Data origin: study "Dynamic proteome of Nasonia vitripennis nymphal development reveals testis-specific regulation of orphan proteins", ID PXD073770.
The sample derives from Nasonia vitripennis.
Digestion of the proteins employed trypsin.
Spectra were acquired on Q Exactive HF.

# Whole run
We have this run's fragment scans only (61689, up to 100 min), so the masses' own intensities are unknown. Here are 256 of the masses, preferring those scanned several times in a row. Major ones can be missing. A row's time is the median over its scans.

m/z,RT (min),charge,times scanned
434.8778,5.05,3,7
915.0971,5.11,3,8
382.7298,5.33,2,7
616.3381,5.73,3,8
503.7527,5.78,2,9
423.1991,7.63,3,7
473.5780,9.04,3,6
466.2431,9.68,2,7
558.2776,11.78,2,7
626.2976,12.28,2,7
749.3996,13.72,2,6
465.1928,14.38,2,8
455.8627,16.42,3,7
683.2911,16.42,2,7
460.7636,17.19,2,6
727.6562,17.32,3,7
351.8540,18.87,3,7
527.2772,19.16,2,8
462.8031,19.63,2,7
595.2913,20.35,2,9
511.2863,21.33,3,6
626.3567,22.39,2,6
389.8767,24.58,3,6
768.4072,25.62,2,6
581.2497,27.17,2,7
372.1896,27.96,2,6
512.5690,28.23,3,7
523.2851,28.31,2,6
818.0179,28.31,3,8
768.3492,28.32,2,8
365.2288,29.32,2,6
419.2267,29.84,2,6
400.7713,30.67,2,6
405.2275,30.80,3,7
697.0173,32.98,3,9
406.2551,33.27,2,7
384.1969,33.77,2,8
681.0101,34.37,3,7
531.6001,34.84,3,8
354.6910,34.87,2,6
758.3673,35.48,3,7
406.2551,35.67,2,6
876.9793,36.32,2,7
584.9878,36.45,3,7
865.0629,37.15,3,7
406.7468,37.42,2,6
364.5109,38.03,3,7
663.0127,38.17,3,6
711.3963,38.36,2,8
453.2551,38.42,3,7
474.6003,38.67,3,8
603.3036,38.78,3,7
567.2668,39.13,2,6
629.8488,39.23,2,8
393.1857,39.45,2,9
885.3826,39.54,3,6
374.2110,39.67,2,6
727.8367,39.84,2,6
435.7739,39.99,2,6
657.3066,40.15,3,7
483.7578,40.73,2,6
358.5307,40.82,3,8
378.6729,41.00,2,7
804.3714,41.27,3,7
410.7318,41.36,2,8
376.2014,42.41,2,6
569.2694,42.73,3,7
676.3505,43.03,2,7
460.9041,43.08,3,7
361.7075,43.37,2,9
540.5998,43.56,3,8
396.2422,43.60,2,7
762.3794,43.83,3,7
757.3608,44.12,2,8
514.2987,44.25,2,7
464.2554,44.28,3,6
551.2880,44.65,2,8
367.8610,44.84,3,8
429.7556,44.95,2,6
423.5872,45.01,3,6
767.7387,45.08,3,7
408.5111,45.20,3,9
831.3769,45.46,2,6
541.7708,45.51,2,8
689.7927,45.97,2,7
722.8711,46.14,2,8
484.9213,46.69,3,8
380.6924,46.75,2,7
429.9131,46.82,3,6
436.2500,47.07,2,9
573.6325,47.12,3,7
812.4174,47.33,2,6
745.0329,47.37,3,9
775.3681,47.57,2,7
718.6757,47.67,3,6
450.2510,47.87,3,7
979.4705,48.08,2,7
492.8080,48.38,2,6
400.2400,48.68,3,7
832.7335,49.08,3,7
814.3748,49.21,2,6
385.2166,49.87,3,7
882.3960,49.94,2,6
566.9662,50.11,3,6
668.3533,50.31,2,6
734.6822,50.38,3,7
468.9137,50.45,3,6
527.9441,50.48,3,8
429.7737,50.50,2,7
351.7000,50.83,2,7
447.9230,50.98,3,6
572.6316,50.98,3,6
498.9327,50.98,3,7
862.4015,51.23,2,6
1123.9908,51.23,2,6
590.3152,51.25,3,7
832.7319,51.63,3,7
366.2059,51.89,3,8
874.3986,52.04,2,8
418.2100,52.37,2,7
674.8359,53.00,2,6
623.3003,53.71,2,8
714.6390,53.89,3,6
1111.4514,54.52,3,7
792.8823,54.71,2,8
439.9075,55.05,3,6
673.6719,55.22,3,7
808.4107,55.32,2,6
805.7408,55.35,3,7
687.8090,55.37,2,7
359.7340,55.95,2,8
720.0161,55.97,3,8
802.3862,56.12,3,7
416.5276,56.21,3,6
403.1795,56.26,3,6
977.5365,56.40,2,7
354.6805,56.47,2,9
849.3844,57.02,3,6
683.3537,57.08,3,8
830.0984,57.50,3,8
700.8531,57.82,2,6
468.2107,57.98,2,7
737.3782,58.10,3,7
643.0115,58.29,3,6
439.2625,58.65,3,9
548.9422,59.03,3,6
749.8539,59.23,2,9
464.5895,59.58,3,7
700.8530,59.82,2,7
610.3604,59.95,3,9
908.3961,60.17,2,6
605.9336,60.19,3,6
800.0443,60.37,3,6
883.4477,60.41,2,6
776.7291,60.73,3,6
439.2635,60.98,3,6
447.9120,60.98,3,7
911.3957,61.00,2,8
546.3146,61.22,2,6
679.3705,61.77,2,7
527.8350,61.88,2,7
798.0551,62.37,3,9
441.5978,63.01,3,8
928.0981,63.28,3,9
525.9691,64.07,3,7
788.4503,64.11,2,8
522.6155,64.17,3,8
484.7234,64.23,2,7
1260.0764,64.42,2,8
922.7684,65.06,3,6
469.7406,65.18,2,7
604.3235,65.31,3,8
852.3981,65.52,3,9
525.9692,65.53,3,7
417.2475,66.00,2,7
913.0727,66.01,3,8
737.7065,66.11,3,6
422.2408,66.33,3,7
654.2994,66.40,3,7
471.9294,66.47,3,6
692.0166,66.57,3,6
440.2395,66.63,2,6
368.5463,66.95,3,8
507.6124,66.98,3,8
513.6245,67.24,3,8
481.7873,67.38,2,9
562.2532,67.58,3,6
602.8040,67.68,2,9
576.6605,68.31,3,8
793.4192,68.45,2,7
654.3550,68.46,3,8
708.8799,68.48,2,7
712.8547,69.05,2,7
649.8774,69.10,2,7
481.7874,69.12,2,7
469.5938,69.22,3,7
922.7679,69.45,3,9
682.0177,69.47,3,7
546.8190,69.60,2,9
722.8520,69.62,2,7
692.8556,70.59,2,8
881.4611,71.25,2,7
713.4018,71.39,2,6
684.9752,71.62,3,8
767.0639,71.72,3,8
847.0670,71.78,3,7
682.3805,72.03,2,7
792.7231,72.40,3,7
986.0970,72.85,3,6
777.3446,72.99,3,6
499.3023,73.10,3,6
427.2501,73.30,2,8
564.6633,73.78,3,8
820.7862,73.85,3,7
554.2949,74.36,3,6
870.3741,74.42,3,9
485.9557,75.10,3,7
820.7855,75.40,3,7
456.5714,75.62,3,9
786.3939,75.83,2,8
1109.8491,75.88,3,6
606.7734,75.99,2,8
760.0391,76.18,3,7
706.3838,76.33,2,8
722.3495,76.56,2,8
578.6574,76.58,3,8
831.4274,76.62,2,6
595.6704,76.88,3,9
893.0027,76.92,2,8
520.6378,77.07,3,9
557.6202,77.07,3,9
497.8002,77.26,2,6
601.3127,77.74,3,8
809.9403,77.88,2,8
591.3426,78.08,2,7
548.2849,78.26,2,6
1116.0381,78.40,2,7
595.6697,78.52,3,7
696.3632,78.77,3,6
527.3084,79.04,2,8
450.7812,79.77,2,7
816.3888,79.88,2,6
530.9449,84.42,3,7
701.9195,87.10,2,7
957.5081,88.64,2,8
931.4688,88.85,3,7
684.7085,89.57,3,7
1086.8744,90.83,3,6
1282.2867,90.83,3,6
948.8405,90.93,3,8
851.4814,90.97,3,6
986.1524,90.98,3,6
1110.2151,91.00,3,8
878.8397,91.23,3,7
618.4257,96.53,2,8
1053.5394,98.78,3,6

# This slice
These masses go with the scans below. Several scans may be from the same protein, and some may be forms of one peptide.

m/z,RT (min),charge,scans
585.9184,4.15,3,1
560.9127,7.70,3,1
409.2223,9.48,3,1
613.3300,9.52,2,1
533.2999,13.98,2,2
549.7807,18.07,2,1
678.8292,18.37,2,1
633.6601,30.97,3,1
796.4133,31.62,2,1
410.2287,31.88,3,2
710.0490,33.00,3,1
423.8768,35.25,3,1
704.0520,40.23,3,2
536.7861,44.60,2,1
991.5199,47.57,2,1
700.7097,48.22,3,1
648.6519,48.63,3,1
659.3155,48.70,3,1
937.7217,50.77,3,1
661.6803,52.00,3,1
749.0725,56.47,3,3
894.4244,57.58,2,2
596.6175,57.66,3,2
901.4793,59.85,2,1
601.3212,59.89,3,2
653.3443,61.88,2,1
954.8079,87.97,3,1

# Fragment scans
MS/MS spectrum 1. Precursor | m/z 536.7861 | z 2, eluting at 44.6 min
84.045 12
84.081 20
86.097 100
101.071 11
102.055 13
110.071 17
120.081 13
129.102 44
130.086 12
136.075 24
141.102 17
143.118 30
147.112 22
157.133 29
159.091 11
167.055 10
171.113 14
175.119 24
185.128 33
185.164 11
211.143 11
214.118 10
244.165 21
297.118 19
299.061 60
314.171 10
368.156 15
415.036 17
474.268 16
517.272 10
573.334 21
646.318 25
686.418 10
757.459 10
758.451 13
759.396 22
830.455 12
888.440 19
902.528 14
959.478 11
Best candidate: LAELEDNLR (prob. 99%)
Source protein: Laminin subunit gamma-1 (A0A7M7G9M7)
Fragment matches: [(84.045, "Imm-E-H2O"), (86.097, "Imm-L/I"), (102.055, "Imm-E"), (157.133, "a2"), (175.119, "y1"), (185.128, "b2"), (314.171, "b3"), (517.272, "y4"), (646.318, "y5"), (759.396, "y6"), (888.440, "y7"), (959.478, "y8")]

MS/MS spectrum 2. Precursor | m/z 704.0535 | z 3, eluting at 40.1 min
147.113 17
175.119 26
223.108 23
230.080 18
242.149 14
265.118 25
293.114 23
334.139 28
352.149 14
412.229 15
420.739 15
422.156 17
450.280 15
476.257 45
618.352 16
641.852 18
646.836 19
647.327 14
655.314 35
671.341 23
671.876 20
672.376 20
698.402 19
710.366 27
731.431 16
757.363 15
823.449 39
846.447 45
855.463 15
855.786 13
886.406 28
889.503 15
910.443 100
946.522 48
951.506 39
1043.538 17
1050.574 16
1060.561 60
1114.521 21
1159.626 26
Best candidate: KAHIMEIQVNGGTIEDKVK (prob. 90%)
Source protein: 60S ribosomal protein L3 (A0A7M7HF12)
Fragment matches: [(147.113, "y1"), (242.149, "internal IQ"), (412.229, "b7²⁺"), (450.280, "b4"), (476.257, "b8²⁺"), (618.352, "y5"), (710.366, "b6"), (731.431, "y6"), (823.449, "b7"), (889.503, "y8"), (946.522, "y9"), (951.506, "b8"), (1043.538, "y10-NH3"), (1050.574, "b9"), (1060.561, "y10"), (1159.626, "y11")]

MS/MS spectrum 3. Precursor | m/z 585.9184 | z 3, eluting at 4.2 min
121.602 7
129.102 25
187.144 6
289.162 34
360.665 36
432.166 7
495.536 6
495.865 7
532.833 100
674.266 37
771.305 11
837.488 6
Best candidate: LTGHGGHC[Carbamidomethyl]TDC[Carbamidomethyl]RDNR (prob. 90%)
Source protein: Laminin subunit gamma-1 (A0A7M7G9M7)
Fragment matches: [(187.144, "a2"), (289.162, "y2"), (360.665, "y5²⁺"), (432.166, "internal DC[Carbamidomethyl]R"), (495.536, "y12³⁺"), (674.266, "y11²⁺"), (771.305, "y13²⁺")]

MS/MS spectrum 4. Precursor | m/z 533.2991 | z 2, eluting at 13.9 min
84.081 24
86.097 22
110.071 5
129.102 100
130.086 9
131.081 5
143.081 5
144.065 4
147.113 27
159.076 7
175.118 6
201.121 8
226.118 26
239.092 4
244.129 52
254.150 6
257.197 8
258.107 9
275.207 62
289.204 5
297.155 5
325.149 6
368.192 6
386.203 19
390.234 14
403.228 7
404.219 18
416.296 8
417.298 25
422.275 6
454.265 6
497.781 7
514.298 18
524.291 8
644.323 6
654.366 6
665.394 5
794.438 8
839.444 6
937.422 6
Best candidate: ASIEKDFKK (prob. 99%)
Source protein: 60S ribosomal protein L3 (A0A7M7HF12)
Fragment matches: [(84.081, "Imm-K-NH3"), (86.097, "Imm-L/I"), (129.102, "y1-H2O"), (130.086, "y1-NH3"), (131.081, "a2"), (147.113, "y1"), (159.076, "b2"), (254.150, "b3-H2O"), (257.197, "y2-H2O"), (275.207, "y2"), (422.275, "y3"), (454.265, "y7²⁺"), (497.781, "y8²⁺"), (524.291, "p-H2O²⁺"), (644.323, "b6"), (665.394, "y5"), (794.438, "y6")]

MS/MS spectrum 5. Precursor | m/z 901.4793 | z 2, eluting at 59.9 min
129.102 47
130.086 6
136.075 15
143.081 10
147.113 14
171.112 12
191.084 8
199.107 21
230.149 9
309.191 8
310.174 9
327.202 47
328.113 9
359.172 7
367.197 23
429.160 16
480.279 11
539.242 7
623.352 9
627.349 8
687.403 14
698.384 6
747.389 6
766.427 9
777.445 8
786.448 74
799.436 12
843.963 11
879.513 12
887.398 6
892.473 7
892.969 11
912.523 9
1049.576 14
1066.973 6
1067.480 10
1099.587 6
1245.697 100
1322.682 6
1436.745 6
Best candidate: DDPTKPVHLTAFIGYK (prob. 99%)
Source protein: 60S ribosomal protein L3 (A0A7M7HF12)
Fragment matches: [(129.102, "y1-H2O"), (130.086, "y1-NH3"), (136.075, "Imm-Y"), (147.113, "y1"), (171.112, "internal IG"), (199.107, "internal PT"), (230.149, "internal TK"), (309.191, "internal PTK-H2O"), (310.174, "y2"), (327.202, "internal PTK"), (328.113, "b3"), (367.197, "y3"), (429.160, "b4"), (480.279, "y4"), (539.242, "b5-H2O"), (623.352, "y11²⁺"), (627.349, "y5"), (687.403, "y12²⁺"), (698.384, "y6"), (777.445, "y14-H2O²⁺"), (786.448, "y14²⁺"), (799.436, "y7"), (843.963, "y15²⁺"), (892.473, "p-H2O²⁺"), (892.969, "p-NH3²⁺"), (912.523, "y8"), (1049.576, "y9"), (1245.697, "y11"), (1322.682, "b12")]

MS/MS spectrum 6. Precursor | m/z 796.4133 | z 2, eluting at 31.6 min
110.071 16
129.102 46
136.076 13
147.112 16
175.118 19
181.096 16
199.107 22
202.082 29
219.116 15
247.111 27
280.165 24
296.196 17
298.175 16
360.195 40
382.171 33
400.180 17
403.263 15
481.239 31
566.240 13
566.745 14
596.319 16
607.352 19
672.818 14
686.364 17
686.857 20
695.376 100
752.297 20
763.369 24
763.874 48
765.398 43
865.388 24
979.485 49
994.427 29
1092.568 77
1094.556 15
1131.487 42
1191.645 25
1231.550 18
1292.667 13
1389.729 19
Best candidate: SNPTVINEEGFKQK with an M+1 precursor (prob. 99%)
Source protein: Laminin subunit gamma-1 (A0A7M7G9M7)
Fragment matches: [(129.102, "y1-H2O"), (147.112, "y1"), (181.096, "internal PT-H2O"), (199.107, "internal PT"), (202.082, "b2"), (280.165, "internal PTV-H2O"), (298.175, "internal PTV"), (382.171, "b4-H2O"), (400.180, "b4"), (403.263, "y3"), (481.239, "b5-H2O"), (596.319, "y10²⁺"), (607.352, "y5"), (686.364, "y12-H2O²⁺"), (686.857, "y12-NH3²⁺"), (695.376, "y12²⁺"), (979.485, "y8"), (1092.568, "y9"), (1191.645, "y10"), (1292.667, "y11"), (1389.729, "y12")]

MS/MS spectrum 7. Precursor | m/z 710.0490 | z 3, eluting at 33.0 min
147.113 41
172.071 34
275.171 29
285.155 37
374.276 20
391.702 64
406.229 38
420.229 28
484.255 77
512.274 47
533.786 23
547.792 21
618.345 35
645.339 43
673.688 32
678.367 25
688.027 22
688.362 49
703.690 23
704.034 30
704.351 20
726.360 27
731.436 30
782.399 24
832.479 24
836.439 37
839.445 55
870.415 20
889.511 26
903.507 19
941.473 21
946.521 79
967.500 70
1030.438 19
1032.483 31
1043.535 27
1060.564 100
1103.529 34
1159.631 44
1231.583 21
Best candidate: KAHIM[Oxidation]EIQVNGGTIEDKVK with an M+2 precursor (prob. 98%)
Source protein: 60S ribosomal protein L3 (A0A7M7HF12)
Fragment matches: [(147.113, "y1"), (172.071, "internal NG"), (374.276, "y3"), (420.229, "b7²⁺"), (484.255, "b8²⁺"), (533.786, "b9²⁺"), (618.345, "y5"), (726.360, "b6"), (731.436, "y6"), (832.479, "y7"), (839.445, "b7"), (903.507, "b8-CH4SO"), (946.521, "y9"), (967.500, "b8"), (1043.535, "y10-NH3"), (1060.564, "y10"), (1159.631, "y11")]

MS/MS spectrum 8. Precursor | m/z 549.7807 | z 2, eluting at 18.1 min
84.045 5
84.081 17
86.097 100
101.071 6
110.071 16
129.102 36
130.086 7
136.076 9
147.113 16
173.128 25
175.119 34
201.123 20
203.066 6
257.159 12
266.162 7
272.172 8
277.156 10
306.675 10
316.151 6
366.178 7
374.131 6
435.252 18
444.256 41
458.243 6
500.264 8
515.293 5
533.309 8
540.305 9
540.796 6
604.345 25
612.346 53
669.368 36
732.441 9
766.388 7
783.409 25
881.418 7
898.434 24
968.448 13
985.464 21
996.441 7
Best candidate: ISDNGPAPTAR (prob. 99%)
Source protein: Laminin subunit gamma-1 (A0A7M7G9M7)
Fragment matches: [(86.097, "Imm-L/I"), (173.128, "a2"), (175.119, "y1"), (201.123, "b2"), (203.066, "internal SD"), (306.675, "y6²⁺"), (316.151, "b3"), (374.131, "internal SDNG"), (444.256, "y4"), (515.293, "y5"), (612.346, "y6"), (669.368, "y7"), (766.388, "y8-NH3"), (783.409, "y8"), (881.418, "y9-NH3"), (898.434, "y9"), (968.448, "y10-NH3"), (985.464, "y10")]

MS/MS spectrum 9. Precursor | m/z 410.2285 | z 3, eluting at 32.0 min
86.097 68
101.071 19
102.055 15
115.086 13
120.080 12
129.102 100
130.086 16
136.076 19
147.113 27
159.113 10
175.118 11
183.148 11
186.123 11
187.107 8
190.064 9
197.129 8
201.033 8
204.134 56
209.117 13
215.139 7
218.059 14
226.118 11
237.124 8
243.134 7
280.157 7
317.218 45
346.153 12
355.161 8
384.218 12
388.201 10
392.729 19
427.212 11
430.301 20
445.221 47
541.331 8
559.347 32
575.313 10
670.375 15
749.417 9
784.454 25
Best candidate: no reliable match

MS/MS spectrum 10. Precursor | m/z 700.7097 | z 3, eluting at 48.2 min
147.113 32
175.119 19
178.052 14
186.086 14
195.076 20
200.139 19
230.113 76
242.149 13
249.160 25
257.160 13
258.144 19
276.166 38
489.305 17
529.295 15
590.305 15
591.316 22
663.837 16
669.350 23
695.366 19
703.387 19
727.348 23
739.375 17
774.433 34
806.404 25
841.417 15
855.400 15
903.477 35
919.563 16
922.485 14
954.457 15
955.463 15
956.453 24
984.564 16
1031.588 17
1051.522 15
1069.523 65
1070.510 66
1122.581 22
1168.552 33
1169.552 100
Best candidate: NAVNRGDQTLKEAVDTLQK (prob. 99%)
Source protein: Laminin subunit gamma-1 (A0A7M7G9M7)
Fragment matches: [(147.113, "y1"), (186.086, "b2"), (257.160, "a3"), (258.144, "y2-NH3"), (489.305, "y4"), (590.305, "b11-H2O²⁺"), (663.837, "b12²⁺"), (703.387, "y6"), (727.348, "b7"), (774.433, "y7"), (806.404, "b15²⁺"), (855.400, "b8"), (903.477, "y8"), (956.453, "b9"), (1031.588, "y9"), (1051.522, "b10-H2O"), (1069.523, "b10")]

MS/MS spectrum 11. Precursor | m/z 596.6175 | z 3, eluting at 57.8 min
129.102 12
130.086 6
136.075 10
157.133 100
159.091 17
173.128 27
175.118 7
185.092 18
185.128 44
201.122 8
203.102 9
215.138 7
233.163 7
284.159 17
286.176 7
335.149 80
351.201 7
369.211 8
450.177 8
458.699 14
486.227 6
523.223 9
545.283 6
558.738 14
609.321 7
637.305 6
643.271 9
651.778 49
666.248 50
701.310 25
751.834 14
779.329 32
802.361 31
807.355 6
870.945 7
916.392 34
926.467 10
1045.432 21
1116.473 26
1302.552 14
Best candidate: ALTTVWAEHLSEDC[Carbamidomethyl]R (prob. 99%)
Source protein: 60S ribosomal protein L3 (A0A7M7HF12)
Fragment matches: [(157.133, "a2"), (159.091, "Imm-W"), (173.128, "internal TV-CO"), (175.118, "y1"), (185.092, "internal TT-H2O"), (185.128, "b2"), (201.122, "internal TV"), (203.102, "internal TT"), (215.138, "internal LT"), (286.176, "b3"), (335.149, "y2"), (369.211, "b4-H2O"), (450.177, "y3"), (458.699, "y7²⁺"), (523.223, "y8²⁺"), (558.738, "y9²⁺"), (643.271, "y10-NH3²⁺"), (651.778, "y10²⁺"), (666.248, "y5"), (701.310, "y11²⁺"), (751.834, "y12²⁺"), (779.329, "y6"), (802.361, "y13²⁺"), (807.355, "b14²⁺"), (916.392, "y7"), (1045.432, "y8"), (1116.473, "y9"), (1302.552, "y10")]

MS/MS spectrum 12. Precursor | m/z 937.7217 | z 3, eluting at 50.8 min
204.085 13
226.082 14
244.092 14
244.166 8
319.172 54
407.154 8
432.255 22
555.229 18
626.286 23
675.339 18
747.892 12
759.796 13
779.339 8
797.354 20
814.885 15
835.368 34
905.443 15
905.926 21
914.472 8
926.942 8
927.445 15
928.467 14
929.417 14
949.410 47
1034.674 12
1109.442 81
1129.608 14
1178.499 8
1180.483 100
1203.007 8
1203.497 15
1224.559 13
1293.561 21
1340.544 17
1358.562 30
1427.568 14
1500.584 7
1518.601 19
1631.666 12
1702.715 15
Best candidate: ENYYARPEDGYC[Carbamidomethyl]IAC[Carbamidomethyl]NC[Carbamidomethyl]NEIGSR (prob. 99%)
Source protein: Laminin subunit gamma-1 (A0A7M7G9M7)
Fragment matches: [(226.082, "b2-H2O"), (244.092, "b2"), (319.172, "y3"), (407.154, "b3"), (432.255, "y4"), (555.229, "y9²⁺"), (675.339, "y6"), (759.796, "b12²⁺"), (779.339, "b6-H2O"), (797.354, "b6"), (835.368, "y7"), (949.410, "y8"), (1109.442, "y9"), (1180.483, "y10"), (1203.007, "y20²⁺"), (1293.561, "y11"), (1340.544, "b11-H2O"), (1358.562, "b11"), (1500.584, "b12-H2O"), (1518.601, "b12"), (1631.666, "b13"), (1702.715, "b14")]

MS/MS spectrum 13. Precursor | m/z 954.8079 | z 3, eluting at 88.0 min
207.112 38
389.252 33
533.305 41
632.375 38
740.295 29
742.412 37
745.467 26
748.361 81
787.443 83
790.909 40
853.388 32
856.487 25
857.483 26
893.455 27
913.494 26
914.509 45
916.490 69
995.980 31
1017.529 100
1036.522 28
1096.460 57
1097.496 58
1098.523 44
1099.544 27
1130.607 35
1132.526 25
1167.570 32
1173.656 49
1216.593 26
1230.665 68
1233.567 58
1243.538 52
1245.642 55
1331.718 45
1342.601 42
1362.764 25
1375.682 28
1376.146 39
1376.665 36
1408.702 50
Best candidate: unknown

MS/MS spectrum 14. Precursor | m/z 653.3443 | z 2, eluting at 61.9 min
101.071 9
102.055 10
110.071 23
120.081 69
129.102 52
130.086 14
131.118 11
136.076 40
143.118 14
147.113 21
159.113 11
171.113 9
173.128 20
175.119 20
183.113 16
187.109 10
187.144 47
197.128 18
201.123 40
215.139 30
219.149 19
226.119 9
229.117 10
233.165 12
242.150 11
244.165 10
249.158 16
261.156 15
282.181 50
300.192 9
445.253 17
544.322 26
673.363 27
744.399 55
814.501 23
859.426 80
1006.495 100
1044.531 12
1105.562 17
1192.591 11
Best candidate: LSVFDAEVQAAR (prob. 99%)
Source protein: Laminin subunit gamma-1 (A0A7M7G9M7)
Fragment matches: [(101.071, "Imm-Q"), (102.055, "Imm-E"), (120.081, "Imm-F"), (159.113, "internal SV-CO"), (173.128, "a2"), (175.119, "y1"), (183.113, "b2-H2O"), (187.109, "internal SV"), (201.123, "b2"), (229.117, "internal EV"), (282.181, "b3-H2O"), (300.192, "b3"), (445.253, "y4"), (544.322, "y5"), (673.363, "y6"), (744.399, "y7"), (859.426, "y8"), (1006.495, "y9"), (1105.562, "y10"), (1192.591, "y11")]

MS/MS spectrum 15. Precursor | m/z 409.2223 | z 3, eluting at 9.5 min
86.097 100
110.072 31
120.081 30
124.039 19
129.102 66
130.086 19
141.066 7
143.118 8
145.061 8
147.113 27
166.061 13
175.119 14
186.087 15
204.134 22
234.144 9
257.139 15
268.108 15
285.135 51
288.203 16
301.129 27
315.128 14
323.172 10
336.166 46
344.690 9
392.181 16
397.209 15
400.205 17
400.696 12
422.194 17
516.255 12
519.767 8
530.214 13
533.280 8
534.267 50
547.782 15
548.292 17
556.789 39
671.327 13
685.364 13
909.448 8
Best candidate: IGQEIHTKDGK (prob. 90%)
Source protein: 60S ribosomal protein L3 (A0A7M7HF12)
Fragment matches: [(86.097, "Imm-L/I"), (110.072, "Imm-H"), (129.102, "y1-H2O"), (130.086, "y1-NH3"), (143.118, "a2"), (147.113, "y1"), (204.134, "y2"), (315.128, "internal GQE"), (519.767, "y9-NH3²⁺"), (547.782, "y10-H2O²⁺"), (556.789, "y10²⁺"), (685.364, "y6")]

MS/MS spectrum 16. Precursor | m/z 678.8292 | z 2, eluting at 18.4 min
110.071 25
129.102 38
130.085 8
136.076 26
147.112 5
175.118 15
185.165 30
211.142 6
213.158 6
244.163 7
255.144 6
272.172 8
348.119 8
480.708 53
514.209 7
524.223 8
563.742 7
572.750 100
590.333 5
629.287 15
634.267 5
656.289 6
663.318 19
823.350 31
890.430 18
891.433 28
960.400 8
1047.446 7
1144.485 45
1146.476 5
Best candidate: VLPSHC[Carbamidomethyl]YNNPR (prob. 99%)
Source protein: Laminin subunit gamma-1 (A0A7M7G9M7)
Fragment matches: [(110.071, "Imm-H"), (136.076, "Imm-Y"), (175.118, "y1"), (185.165, "a2"), (211.142, "internal LP"), (213.158, "b2"), (255.144, "y2-NH3"), (272.172, "y2"), (480.708, "y7²⁺"), (524.223, "y8²⁺"), (563.742, "y9-H2O²⁺"), (572.750, "y9²⁺"), (629.287, "y10²⁺"), (663.318, "y5"), (823.350, "y6"), (960.400, "y7"), (1047.446, "y8"), (1144.485, "y9")]

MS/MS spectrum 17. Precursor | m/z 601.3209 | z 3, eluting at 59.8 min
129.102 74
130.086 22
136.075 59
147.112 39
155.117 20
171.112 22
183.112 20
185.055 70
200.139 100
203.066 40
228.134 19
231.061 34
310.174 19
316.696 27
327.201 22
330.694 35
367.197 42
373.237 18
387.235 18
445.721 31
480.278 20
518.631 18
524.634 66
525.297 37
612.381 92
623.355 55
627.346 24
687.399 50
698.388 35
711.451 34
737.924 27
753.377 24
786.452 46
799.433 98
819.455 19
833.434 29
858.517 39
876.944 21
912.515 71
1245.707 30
The same neutral mass as scan 5, at another charge and at about the same time. Shared peaks include that scan's y5, y6, y7, y8, y11, y11²⁺, y12²⁺ and y14²⁺.
Best candidate: DDPTKPVHLTAFIGYK (prob. 99%)
Source protein: 60S ribosomal protein L3 (A0A7M7HF12)
Fragment matches: [(129.102, "y1-H2O"), (130.086, "y1-NH3"), (136.075, "Imm-Y"), (147.112, "y1"), (171.112, "internal IG"), (203.066, "a2"), (231.061, "b2"), (310.174, "y2"), (327.201, "internal PTK"), (367.197, "y3"), (445.721, "b8²⁺"), (480.278, "y4"), (524.634, "y14³⁺"), (525.297, "y9²⁺"), (623.355, "y11²⁺"), (627.346, "y5"), (687.399, "y12²⁺"), (698.388, "y6"), (737.924, "y13²⁺"), (753.377, "b7"), (786.452, "y14²⁺"), (799.433, "y7"), (912.515, "y8"), (1245.707, "y11")]

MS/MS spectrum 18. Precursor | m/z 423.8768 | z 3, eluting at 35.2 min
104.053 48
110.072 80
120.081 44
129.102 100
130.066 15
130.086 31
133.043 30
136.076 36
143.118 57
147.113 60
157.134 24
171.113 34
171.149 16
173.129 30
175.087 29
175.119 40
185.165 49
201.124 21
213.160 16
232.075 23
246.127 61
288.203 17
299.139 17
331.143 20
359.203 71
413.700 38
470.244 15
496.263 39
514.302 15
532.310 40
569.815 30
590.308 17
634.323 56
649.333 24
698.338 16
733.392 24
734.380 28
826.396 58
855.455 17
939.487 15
Best candidate: VAC[Carbamidomethyl]IGAW[Oxidation]HPSR (prob. 90%)
Source protein: 60S ribosomal protein L3 (A0A7M7HF12)
Fragment matches: [(110.072, "Imm-H"), (133.043, "Imm-C(cam)"), (143.118, "a2"), (171.113, "b2"), (175.119, "y1"), (331.143, "b3"), (359.203, "y3"), (413.700, "y7²⁺"), (470.244, "y8²⁺"), (496.263, "y4"), (698.338, "y5"), (826.396, "y7"), (939.487, "y8")]

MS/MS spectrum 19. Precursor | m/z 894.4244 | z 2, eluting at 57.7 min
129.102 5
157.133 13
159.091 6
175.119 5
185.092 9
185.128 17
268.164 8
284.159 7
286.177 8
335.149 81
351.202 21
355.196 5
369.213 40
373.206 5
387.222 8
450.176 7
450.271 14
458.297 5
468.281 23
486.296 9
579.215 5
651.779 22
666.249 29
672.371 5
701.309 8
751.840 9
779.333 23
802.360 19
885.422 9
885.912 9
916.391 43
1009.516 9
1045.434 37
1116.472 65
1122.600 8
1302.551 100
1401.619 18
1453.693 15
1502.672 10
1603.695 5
The same neutral mass as scan 11, in a different charge state and at about the same time. The peaks in common include that scan's y7, y8, y9, y10, y10²⁺, y11²⁺, y12²⁺ and y13²⁺.
Best candidate: ALTTVWAEHLSEDC[Carbamidomethyl]R (prob. 99%)
Source protein: 60S ribosomal protein L3 (A0A7M7HF12)
Fragment matches: [(157.133, "a2"), (159.091, "Imm-W"), (175.119, "y1"), (185.128, "b2"), (268.164, "b3-H2O"), (286.177, "b3"), (335.149, "y2"), (369.213, "b4-H2O"), (387.222, "b4"), (450.176, "y3"), (458.297, "a5"), (468.281, "b5-H2O"), (486.296, "b5"), (579.215, "y4"), (651.779, "y10²⁺"), (666.249, "y5"), (672.371, "b6"), (701.309, "y11²⁺"), (751.840, "y12²⁺"), (779.333, "y6"), (802.360, "y13²⁺"), (885.422, "p-H2O²⁺"), (885.912, "p-NH3²⁺"), (916.391, "y7"), (1009.516, "b9"), (1045.434, "y8"), (1116.472, "y9"), (1122.600, "b10"), (1302.551, "y10"), (1401.619, "y11"), (1453.693, "b13"), (1502.672, "y12")]

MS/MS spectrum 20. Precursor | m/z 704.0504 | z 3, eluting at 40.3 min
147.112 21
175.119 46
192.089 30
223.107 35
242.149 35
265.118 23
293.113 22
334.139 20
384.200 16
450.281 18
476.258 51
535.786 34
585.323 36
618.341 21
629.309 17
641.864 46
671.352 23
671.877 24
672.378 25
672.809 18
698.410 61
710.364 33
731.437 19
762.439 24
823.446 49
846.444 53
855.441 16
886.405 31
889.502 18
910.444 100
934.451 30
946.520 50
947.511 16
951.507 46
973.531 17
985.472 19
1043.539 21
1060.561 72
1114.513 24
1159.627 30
The same precursor as scan 2 and at about the same time. Recurring here: that scan's b8²⁺, y1, y5, y6, y8, y9, y10 and y11.
Best candidate: KAHIMEIQVNGGTIEDKVK (prob. 99%)
Source protein: 60S ribosomal protein L3 (A0A7M7HF12)
Fragment matches: [(147.112, "y1"), (450.281, "b4"), (476.258, "b8²⁺"), (618.341, "y5"), (710.364, "b6"), (731.437, "y6"), (823.446, "b7"), (889.502, "y8"), (946.520, "y9"), (951.507, "b8"), (1043.539, "y10-NH3"), (1060.561, "y10"), (1159.627, "y11")]

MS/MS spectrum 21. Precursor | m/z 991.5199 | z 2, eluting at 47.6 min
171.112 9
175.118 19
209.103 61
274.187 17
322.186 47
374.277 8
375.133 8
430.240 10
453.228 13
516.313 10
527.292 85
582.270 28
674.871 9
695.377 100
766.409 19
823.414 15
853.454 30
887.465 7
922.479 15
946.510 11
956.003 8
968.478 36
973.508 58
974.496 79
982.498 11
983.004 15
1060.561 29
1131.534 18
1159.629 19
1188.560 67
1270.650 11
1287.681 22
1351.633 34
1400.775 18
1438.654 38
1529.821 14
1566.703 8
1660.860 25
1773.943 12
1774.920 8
Compared with scan 20, this peptide measures about 128.10 Da lighter. Recurring here: scan 20's y9, y10 and y11. Moved by the same mass: that scan's b4 to 322.186 (b3 here), b6 to 582.270 (b5 here), b8 to 823.414 (b7 here).
Best candidate: AHIMEIQVNGGTIEDKVK (prob. 99%)
Source protein: 60S ribosomal protein L3 (A0A7M7HF12)
Fragment matches: [(209.103, "b2"), (322.186, "b3"), (374.277, "y3"), (453.228, "b4"), (582.270, "b5"), (823.414, "b7"), (887.465, "y16²⁺"), (922.479, "b8"), (946.510, "y9"), (956.003, "y17²⁺"), (983.004, "p-NH3²⁺"), (1060.561, "y10"), (1159.629, "y11"), (1270.650, "y12-NH3"), (1287.681, "y12"), (1400.775, "y13"), (1529.821, "y14"), (1660.860, "y15"), (1773.943, "y16")]
Probably mixed in: VAMDQSYGYDSAPAPPASR (2+), giving b2 171.112, y1 175.118, y4 430.240, y5 527.292, y9 853.454, y10 968.478, y11 1131.534, y12 1188.560, y13 1351.633, y14 1438.654

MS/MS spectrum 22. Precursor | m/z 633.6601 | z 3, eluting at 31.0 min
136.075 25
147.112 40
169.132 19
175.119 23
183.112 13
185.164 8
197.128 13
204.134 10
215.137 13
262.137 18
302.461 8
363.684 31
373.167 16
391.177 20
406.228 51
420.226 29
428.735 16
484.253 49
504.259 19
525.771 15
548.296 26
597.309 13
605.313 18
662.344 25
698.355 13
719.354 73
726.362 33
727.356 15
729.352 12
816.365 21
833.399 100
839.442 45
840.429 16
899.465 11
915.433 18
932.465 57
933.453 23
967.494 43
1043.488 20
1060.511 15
Best candidate: KAHIM[Oxidation]EIQVNGGTIEDK (prob. 99%)
Source protein: 60S ribosomal protein L3 (A0A7M7HF12)
Fragment matches: [(147.112, "y1"), (183.112, "b2-NH3"), (197.128, "internal TI-H2O"), (215.137, "internal TI"), (262.137, "y2"), (363.684, "b6²⁺"), (373.167, "y3-H2O"), (391.177, "y3"), (420.226, "b7²⁺"), (484.253, "b8²⁺"), (504.259, "y4"), (597.309, "b5"), (605.313, "y5"), (662.344, "y6"), (698.355, "b13²⁺"), (719.354, "y7"), (726.362, "b6"), (816.365, "y8-NH3"), (833.399, "y8"), (839.442, "b7"), (915.433, "y9-NH3"), (932.465, "y9"), (967.494, "b8"), (1043.488, "y10-NH3"), (1060.511, "y10")]

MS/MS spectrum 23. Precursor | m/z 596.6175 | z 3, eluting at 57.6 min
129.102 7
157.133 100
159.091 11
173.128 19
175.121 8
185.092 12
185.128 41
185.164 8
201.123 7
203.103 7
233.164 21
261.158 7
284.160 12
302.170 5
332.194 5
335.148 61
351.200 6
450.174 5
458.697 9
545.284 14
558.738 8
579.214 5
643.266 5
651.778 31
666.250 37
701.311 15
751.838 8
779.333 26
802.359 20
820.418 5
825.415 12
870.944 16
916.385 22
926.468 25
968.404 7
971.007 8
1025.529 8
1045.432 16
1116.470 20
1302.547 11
Same precursor as scan 11 and at about the same time. Shared peaks include that scan's y8, y9, y9²⁺, y10, y10²⁺, y11²⁺, y12²⁺ and y13²⁺.
Best candidate: ALTTVWAEHLSEDC[Carbamidomethyl]R (prob. 99%)
Source protein: 60S ribosomal protein L3 (A0A7M7HF12)
Fragment matches: [(157.133, "a2"), (159.091, "Imm-W"), (173.128, "internal TV-CO"), (175.121, "y1"), (185.092, "internal TT-H2O"), (185.128, "b2"), (201.123, "internal TV"), (203.103, "internal TT"), (284.160, "internal TTV-H2O"), (302.170, "internal TTV"), (335.148, "y2"), (450.174, "y3"), (458.697, "y7²⁺"), (558.738, "y9²⁺"), (579.214, "y4"), (643.266, "y10-NH3²⁺"), (651.778, "y10²⁺"), (666.250, "y5"), (701.311, "y11²⁺"), (751.838, "y12²⁺"), (779.333, "y6"), (802.359, "y13²⁺"), (916.385, "y7"), (1045.432, "y8"), (1116.470, "y9"), (1302.547, "y10")]

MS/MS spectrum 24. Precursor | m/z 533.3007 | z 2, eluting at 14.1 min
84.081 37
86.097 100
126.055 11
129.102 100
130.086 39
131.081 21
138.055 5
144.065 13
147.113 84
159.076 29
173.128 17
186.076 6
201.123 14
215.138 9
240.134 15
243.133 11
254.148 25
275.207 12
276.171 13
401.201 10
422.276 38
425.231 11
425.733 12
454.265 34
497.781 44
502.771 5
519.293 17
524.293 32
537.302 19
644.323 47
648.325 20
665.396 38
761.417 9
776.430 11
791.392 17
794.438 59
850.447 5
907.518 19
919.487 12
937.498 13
The same precursor as scan 4 and at about the same time. Shared peaks include that scan's b6, y1, y2, y3, y5, y6, y7²⁺ and y8²⁺.
Best candidate: ASIEKDFKK (prob. 99%)
Source protein: 60S ribosomal protein L3 (A0A7M7HF12)
Fragment matches: [(84.081, "Imm-K-NH3"), (86.097, "Imm-L/I"), (129.102, "y1-H2O"), (130.086, "y1-NH3"), (131.081, "a2"), (147.113, "y1"), (159.076, "b2"), (173.128, "internal SI-CO"), (201.123, "internal SI"), (215.138, "internal IE-CO"), (243.133, "internal IE"), (254.148, "b3-H2O"), (275.207, "y2"), (276.171, "internal FK"), (401.201, "b4"), (422.276, "y3"), (454.265, "y7²⁺"), (497.781, "y8²⁺"), (519.293, "y4-H2O"), (524.293, "p-H2O²⁺"), (537.302, "y4"), (644.323, "b6"), (665.396, "y5"), (776.430, "y6-H2O"), (791.392, "b7"), (794.438, "y6"), (907.518, "y7"), (919.487, "b8")]

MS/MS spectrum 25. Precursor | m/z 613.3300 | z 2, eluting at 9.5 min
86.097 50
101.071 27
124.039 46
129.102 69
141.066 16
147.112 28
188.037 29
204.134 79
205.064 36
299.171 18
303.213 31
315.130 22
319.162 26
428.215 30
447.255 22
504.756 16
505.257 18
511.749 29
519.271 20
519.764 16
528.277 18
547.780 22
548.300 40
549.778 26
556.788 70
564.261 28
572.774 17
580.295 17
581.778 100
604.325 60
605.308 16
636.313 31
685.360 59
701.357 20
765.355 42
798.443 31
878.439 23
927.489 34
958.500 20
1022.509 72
The same neutral mass as scan 15, in a different charge state and at about the same time. Shared peaks include scan 15's y1, y2, y6 and y10²⁺.
Best candidate: IGQEIHTKDGK (prob. 99%)
Source protein: 60S ribosomal protein L3 (A0A7M7HF12)
Fragment matches: [(86.097, "Imm-L/I"), (101.071, "Imm-Q"), (129.102, "y1-H2O"), (147.112, "y1"), (204.134, "y2"), (299.171, "b3"), (315.130, "internal GQE"), (319.162, "y3"), (428.215, "b4"), (447.255, "y4"), (519.271, "y9-H2O²⁺"), (519.764, "y9-NH3²⁺"), (528.277, "y9²⁺"), (547.780, "y10-H2O²⁺"), (548.300, "y5"), (556.788, "y10²⁺"), (604.325, "p-H2O²⁺"), (685.360, "y6"), (798.443, "y7"), (927.489, "y8")]

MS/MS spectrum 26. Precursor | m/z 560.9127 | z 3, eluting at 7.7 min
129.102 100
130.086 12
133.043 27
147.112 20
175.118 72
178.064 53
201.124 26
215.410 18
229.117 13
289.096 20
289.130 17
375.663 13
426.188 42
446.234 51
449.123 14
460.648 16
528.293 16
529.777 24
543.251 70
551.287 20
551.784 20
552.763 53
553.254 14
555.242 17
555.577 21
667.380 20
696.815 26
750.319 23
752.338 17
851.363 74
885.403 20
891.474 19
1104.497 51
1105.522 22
Best candidate: C[Carbamidomethyl]QC[Carbamidomethyl]KPGVTGDKC[Carbamidomethyl]DR (prob. 90%)
Source protein: Laminin subunit gamma-1 (A0A7M7G9M7)
Fragment matches: [(133.043, "a1"), (175.118, "y1"), (201.124, "internal VT"), (289.096, "b2"), (289.130, "internal C[Carbamidomethyl]K"), (375.663, "y6²⁺"), (426.188, "y7²⁺"), (449.123, "b3"), (552.763, "y10²⁺"), (555.242, "p-NH3³⁺"), (555.577, "p-NH3³⁺+i"), (696.815, "y12²⁺"), (750.319, "y6"), (752.338, "y13-NH3²⁺"), (851.363, "y7"), (1104.497, "y10")]

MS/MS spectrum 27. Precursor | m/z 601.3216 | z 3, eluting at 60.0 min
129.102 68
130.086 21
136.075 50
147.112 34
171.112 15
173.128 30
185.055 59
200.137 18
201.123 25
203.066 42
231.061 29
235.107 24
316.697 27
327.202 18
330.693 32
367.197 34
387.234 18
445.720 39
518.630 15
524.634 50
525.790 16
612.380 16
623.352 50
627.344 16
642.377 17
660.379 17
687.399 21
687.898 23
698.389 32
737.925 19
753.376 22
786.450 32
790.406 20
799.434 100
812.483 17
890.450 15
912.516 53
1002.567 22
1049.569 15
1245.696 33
Same neutral mass as scan 5, at another charge and at about the same time. Shared peaks include that scan's y6, y7, y8, y9, y11, y11²⁺, y12²⁺ and y14²⁺.
Best candidate: DDPTKPVHLTAFIGYK (prob. 99%)
Source protein: 60S ribosomal protein L3 (A0A7M7HF12)
Fragment matches: [(129.102, "y1-H2O"), (130.086, "y1-NH3"), (136.075, "Imm-Y"), (147.112, "y1"), (171.112, "internal IG"), (203.066, "a2"), (231.061, "b2"), (327.202, "internal PTK"), (367.197, "y3"), (445.720, "b8²⁺"), (524.634, "y14³⁺"), (623.352, "y11²⁺"), (627.344, "y5"), (660.379, "internal PTKPVH"), (687.399, "y12²⁺"), (687.898, "y12²⁺+i"), (698.389, "y6"), (737.925, "y13²⁺"), (753.376, "b7"), (786.450, "y14²⁺"), (799.434, "y7"), (912.516, "y8"), (1049.569, "y9"), (1245.696, "y11")]

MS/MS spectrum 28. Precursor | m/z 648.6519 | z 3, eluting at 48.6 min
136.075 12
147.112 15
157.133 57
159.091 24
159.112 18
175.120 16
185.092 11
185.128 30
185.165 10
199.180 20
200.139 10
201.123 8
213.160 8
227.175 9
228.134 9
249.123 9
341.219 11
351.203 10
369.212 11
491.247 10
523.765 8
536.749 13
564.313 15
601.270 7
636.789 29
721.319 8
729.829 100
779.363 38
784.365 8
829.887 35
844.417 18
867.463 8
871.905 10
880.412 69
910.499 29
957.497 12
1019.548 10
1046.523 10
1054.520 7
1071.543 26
Compared with scan 19, this peptide measures about 156.10 Da heavier. Shared peaks include that scan's b2 and y1. Moved by the same mass, divided by the ion's charge: that scan's y2 to 491.247 (y3 here), y10²⁺ to 729.829 (y11²⁺ here), y11²⁺ to 779.363 (y12²⁺ here), y12²⁺ to 829.887 (y13²⁺ here), y13²⁺ to 880.412 (y14²⁺ here).
Best candidate: ALTTVWAEHLSEDC[Carbamidomethyl]RR (prob. 99%)
Source protein: 60S ribosomal protein L3 (A0A7M7HF12)
Fragment matches: [(157.133, "a2"), (159.091, "Imm-W"), (175.120, "y1"), (185.128, "b2"), (201.123, "internal TV"), (369.212, "b4-H2O"), (491.247, "y3"), (536.749, "y8²⁺"), (601.270, "y9²⁺"), (636.789, "y10²⁺"), (721.319, "y11-NH3²⁺"), (729.829, "y11²⁺"), (779.363, "y12²⁺"), (829.887, "y13²⁺"), (871.905, "y14-NH3²⁺"), (880.412, "y14²⁺")]

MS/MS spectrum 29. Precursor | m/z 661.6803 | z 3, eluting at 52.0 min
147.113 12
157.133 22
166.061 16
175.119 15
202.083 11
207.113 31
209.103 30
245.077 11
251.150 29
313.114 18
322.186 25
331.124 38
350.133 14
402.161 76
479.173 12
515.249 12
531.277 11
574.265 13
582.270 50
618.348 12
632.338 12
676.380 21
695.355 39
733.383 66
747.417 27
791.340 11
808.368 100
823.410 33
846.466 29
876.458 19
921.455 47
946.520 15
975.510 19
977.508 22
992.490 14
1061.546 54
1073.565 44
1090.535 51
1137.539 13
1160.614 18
Relative to scan 21, this peptide measures about 0.99 Da heavier. The peaks in common include that scan's b2, b3, b5, b7 and y9. Moved by the same mass: that scan's y10 to 1061.546, y11 to 1160.614.
Best candidate: AHIMEIQVN[Deamidated]GGTIEDKVK (prob. 99%)
Source protein: 60S ribosomal protein L3 (A0A7M7HF12)
Fragment matches: [(147.113, "y1"), (209.103, "b2"), (322.186, "b3"), (331.124, "internal N[Deamidated]GGT"), (531.277, "y10²⁺"), (582.270, "b5"), (618.348, "y5"), (695.355, "b6"), (823.410, "b7"), (946.520, "y9"), (1061.546, "y10"), (1160.614, "y11")]

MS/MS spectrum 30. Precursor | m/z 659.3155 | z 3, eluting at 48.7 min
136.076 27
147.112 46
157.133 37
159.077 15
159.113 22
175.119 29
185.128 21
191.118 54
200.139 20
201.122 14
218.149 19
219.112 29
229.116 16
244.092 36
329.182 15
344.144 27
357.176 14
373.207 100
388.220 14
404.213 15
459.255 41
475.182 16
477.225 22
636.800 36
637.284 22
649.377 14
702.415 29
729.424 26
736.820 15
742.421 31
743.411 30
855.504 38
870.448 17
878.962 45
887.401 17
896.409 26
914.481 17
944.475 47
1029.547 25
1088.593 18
Best candidate: unassigned

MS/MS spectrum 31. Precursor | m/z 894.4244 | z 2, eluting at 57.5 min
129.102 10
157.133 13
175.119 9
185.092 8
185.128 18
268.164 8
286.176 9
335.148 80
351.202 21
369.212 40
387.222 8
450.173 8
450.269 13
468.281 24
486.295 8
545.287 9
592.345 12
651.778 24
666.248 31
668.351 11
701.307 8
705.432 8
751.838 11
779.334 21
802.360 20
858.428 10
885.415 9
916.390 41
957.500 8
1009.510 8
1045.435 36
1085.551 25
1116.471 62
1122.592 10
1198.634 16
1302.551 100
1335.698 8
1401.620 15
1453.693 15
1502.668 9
Same precursor as scan 19 and at about the same time. The peaks in common include scan 19's y9, y10, y10²⁺, y11, y11²⁺, y12, y12²⁺ and y13²⁺.
Best candidate: ALTTVWAEHLSEDC[Carbamidomethyl]R (prob. 99%)
Source protein: 60S ribosomal protein L3 (A0A7M7HF12)
Fragment matches: [(157.133, "a2"), (175.119, "y1"), (185.128, "b2"), (268.164, "b3-H2O"), (286.176, "b3"), (335.148, "y2"), (369.212, "b4-H2O"), (387.222, "b4"), (450.173, "y3"), (468.281, "b5-H2O"), (486.295, "b5"), (651.778, "y10²⁺"), (666.248, "y5"), (701.307, "y11²⁺"), (751.838, "y12²⁺"), (779.334, "y6"), (802.360, "y13²⁺"), (885.415, "p-H2O²⁺"), (916.390, "y7"), (1009.510, "b9"), (1045.435, "y8"), (1116.471, "y9"), (1122.592, "b10"), (1302.551, "y10"), (1401.620, "y11"), (1453.693, "b13"), (1502.668, "y12")]

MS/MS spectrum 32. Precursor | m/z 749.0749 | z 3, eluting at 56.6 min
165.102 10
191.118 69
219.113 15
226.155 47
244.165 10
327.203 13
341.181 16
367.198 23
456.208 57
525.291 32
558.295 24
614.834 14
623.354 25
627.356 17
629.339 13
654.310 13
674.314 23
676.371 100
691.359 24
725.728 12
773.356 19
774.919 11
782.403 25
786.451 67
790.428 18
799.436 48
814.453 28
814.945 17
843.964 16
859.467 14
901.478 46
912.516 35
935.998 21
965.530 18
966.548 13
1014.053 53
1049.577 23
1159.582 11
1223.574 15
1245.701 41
Relative to scan 5, the neutral mass is about 443.26 Da heavier. Shared peaks include scan 5's y5, y7, y8, y9, y11, y11²⁺, y14²⁺ and y15²⁺.
Best candidate: AFPKDDPTKPVHLTAFIGYK (prob. 99%)
Source protein: 60S ribosomal protein L3 (A0A7M7HF12)
Fragment matches: [(191.118, "a2"), (219.113, "b2"), (226.155, "internal PK"), (327.203, "internal PTK"), (341.181, "y6-NH3²⁺"), (367.198, "y3"), (456.208, "internal PKDD"), (525.291, "y9²⁺"), (614.834, "y11-NH3²⁺"), (623.354, "y11²⁺"), (627.356, "y5"), (654.310, "internal PKDDPT"), (674.314, "b6"), (676.371, "y18³⁺"), (782.403, "y7-NH3"), (786.451, "y14²⁺"), (799.436, "y7"), (843.964, "y15²⁺"), (901.478, "y16²⁺"), (912.516, "y8"), (965.530, "y17²⁺"), (1014.053, "y18²⁺"), (1049.577, "y9"), (1245.701, "y11")]

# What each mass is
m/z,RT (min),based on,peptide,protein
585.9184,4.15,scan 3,LTGHGGHC[Carbamidomethyl]TDC[Carbamidomethyl]RDNR,Laminin subunit gamma-1 (A0A7M7G9M7)
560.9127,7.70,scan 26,C[Carbamidomethyl]QC[Carbamidomethyl]KPGVTGDKC[Carbamidomethyl]DR,Laminin subunit gamma-1 (A0A7M7G9M7)
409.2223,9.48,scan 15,IGQEIHTKDGK,60S ribosomal protein L3 (A0A7M7HF12)
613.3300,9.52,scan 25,IGQEIHTKDGK,60S ribosomal protein L3 (A0A7M7HF12)
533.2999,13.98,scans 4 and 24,ASIEKDFKK,60S ribosomal protein L3 (A0A7M7HF12)
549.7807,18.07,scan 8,ISDNGPAPTAR,Laminin subunit gamma-1 (A0A7M7G9M7)
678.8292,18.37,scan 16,VLPSHC[Carbamidomethyl]YNNPR,Laminin subunit gamma-1 (A0A7M7G9M7)
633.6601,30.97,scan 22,KAHIM[Oxidation]EIQVNGGTIEDK,60S ribosomal protein L3 (A0A7M7HF12)
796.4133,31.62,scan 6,SNPTVINEEGFKQK with an M+1 precursor,Laminin subunit gamma-1 (A0A7M7G9M7)
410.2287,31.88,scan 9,no label,-
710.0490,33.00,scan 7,KAHIM[Oxidation]EIQVNGGTIEDKVK with an M+2 precursor,60S ribosomal protein L3 (A0A7M7HF12)
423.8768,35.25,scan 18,VAC[Carbamidomethyl]IGAW[Oxidation]HPSR,60S ribosomal protein L3 (A0A7M7HF12)
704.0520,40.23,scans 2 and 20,KAHIMEIQVNGGTIEDKVK,60S ribosomal protein L3 (A0A7M7HF12)
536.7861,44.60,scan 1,LAELEDNLR,Laminin subunit gamma-1 (A0A7M7G9M7)
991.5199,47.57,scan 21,AHIMEIQVNGGTIEDKVK,60S ribosomal protein L3 (A0A7M7HF12)
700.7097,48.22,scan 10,NAVNRGDQTLKEAVDTLQK,Laminin subunit gamma-1 (A0A7M7G9M7)
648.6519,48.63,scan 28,ALTTVWAEHLSEDC[Carbamidomethyl]RR,60S ribosomal protein L3 (A0A7M7HF12)
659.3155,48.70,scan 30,no label,-
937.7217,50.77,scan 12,ENYYARPEDGYC[Carbamidomethyl]IAC[Carbamidomethyl]NC[Carbamidomethyl]NEIGSR,Laminin subunit gamma-1 (A0A7M7G9M7)
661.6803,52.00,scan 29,AHIMEIQVN[Deamidated]GGTIEDKVK,60S ribosomal protein L3 (A0A7M7HF12)
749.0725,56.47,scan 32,AFPKDDPTKPVHLTAFIGYK,60S ribosomal protein L3 (A0A7M7HF12)
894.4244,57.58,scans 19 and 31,ALTTVWAEHLSEDC[Carbamidomethyl]R,60S ribosomal protein L3 (A0A7M7HF12)
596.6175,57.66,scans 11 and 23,ALTTVWAEHLSEDC[Carbamidomethyl]R,60S ribosomal protein L3 (A0A7M7HF12)
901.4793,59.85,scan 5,DDPTKPVHLTAFIGYK,60S ribosomal protein L3 (A0A7M7HF12)
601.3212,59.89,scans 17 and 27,DDPTKPVHLTAFIGYK,60S ribosomal protein L3 (A0A7M7HF12)
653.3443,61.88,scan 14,LSVFDAEVQAAR,Laminin subunit gamma-1 (A0A7M7G9M7)
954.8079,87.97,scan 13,no label,-

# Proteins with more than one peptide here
- Scans 1, 3, 6, 8, 10, 12, 14, 16 and 26: 9 peptides of Laminin subunit gamma-1 (A0A7M7G9M7). These scans cover residues 357-371, 381-403, 413-426, 582-592, 1048-1056, 1060-1073, 1361-1391 and 1605-1615 of its 1618 residues.
- Scans 2, 4, 5, 7, 11, 15, 17, 18, 19, 20, 21, 22, 23, 24, 25, 27, 28, 29, 31 and 32: 10 peptides of 60S ribosomal protein L3 (A0A7M7HF12). These scans cover residues 18-37, 88-103, 131-139, 164-182, 238-248 and 274-284 of its 406 residues.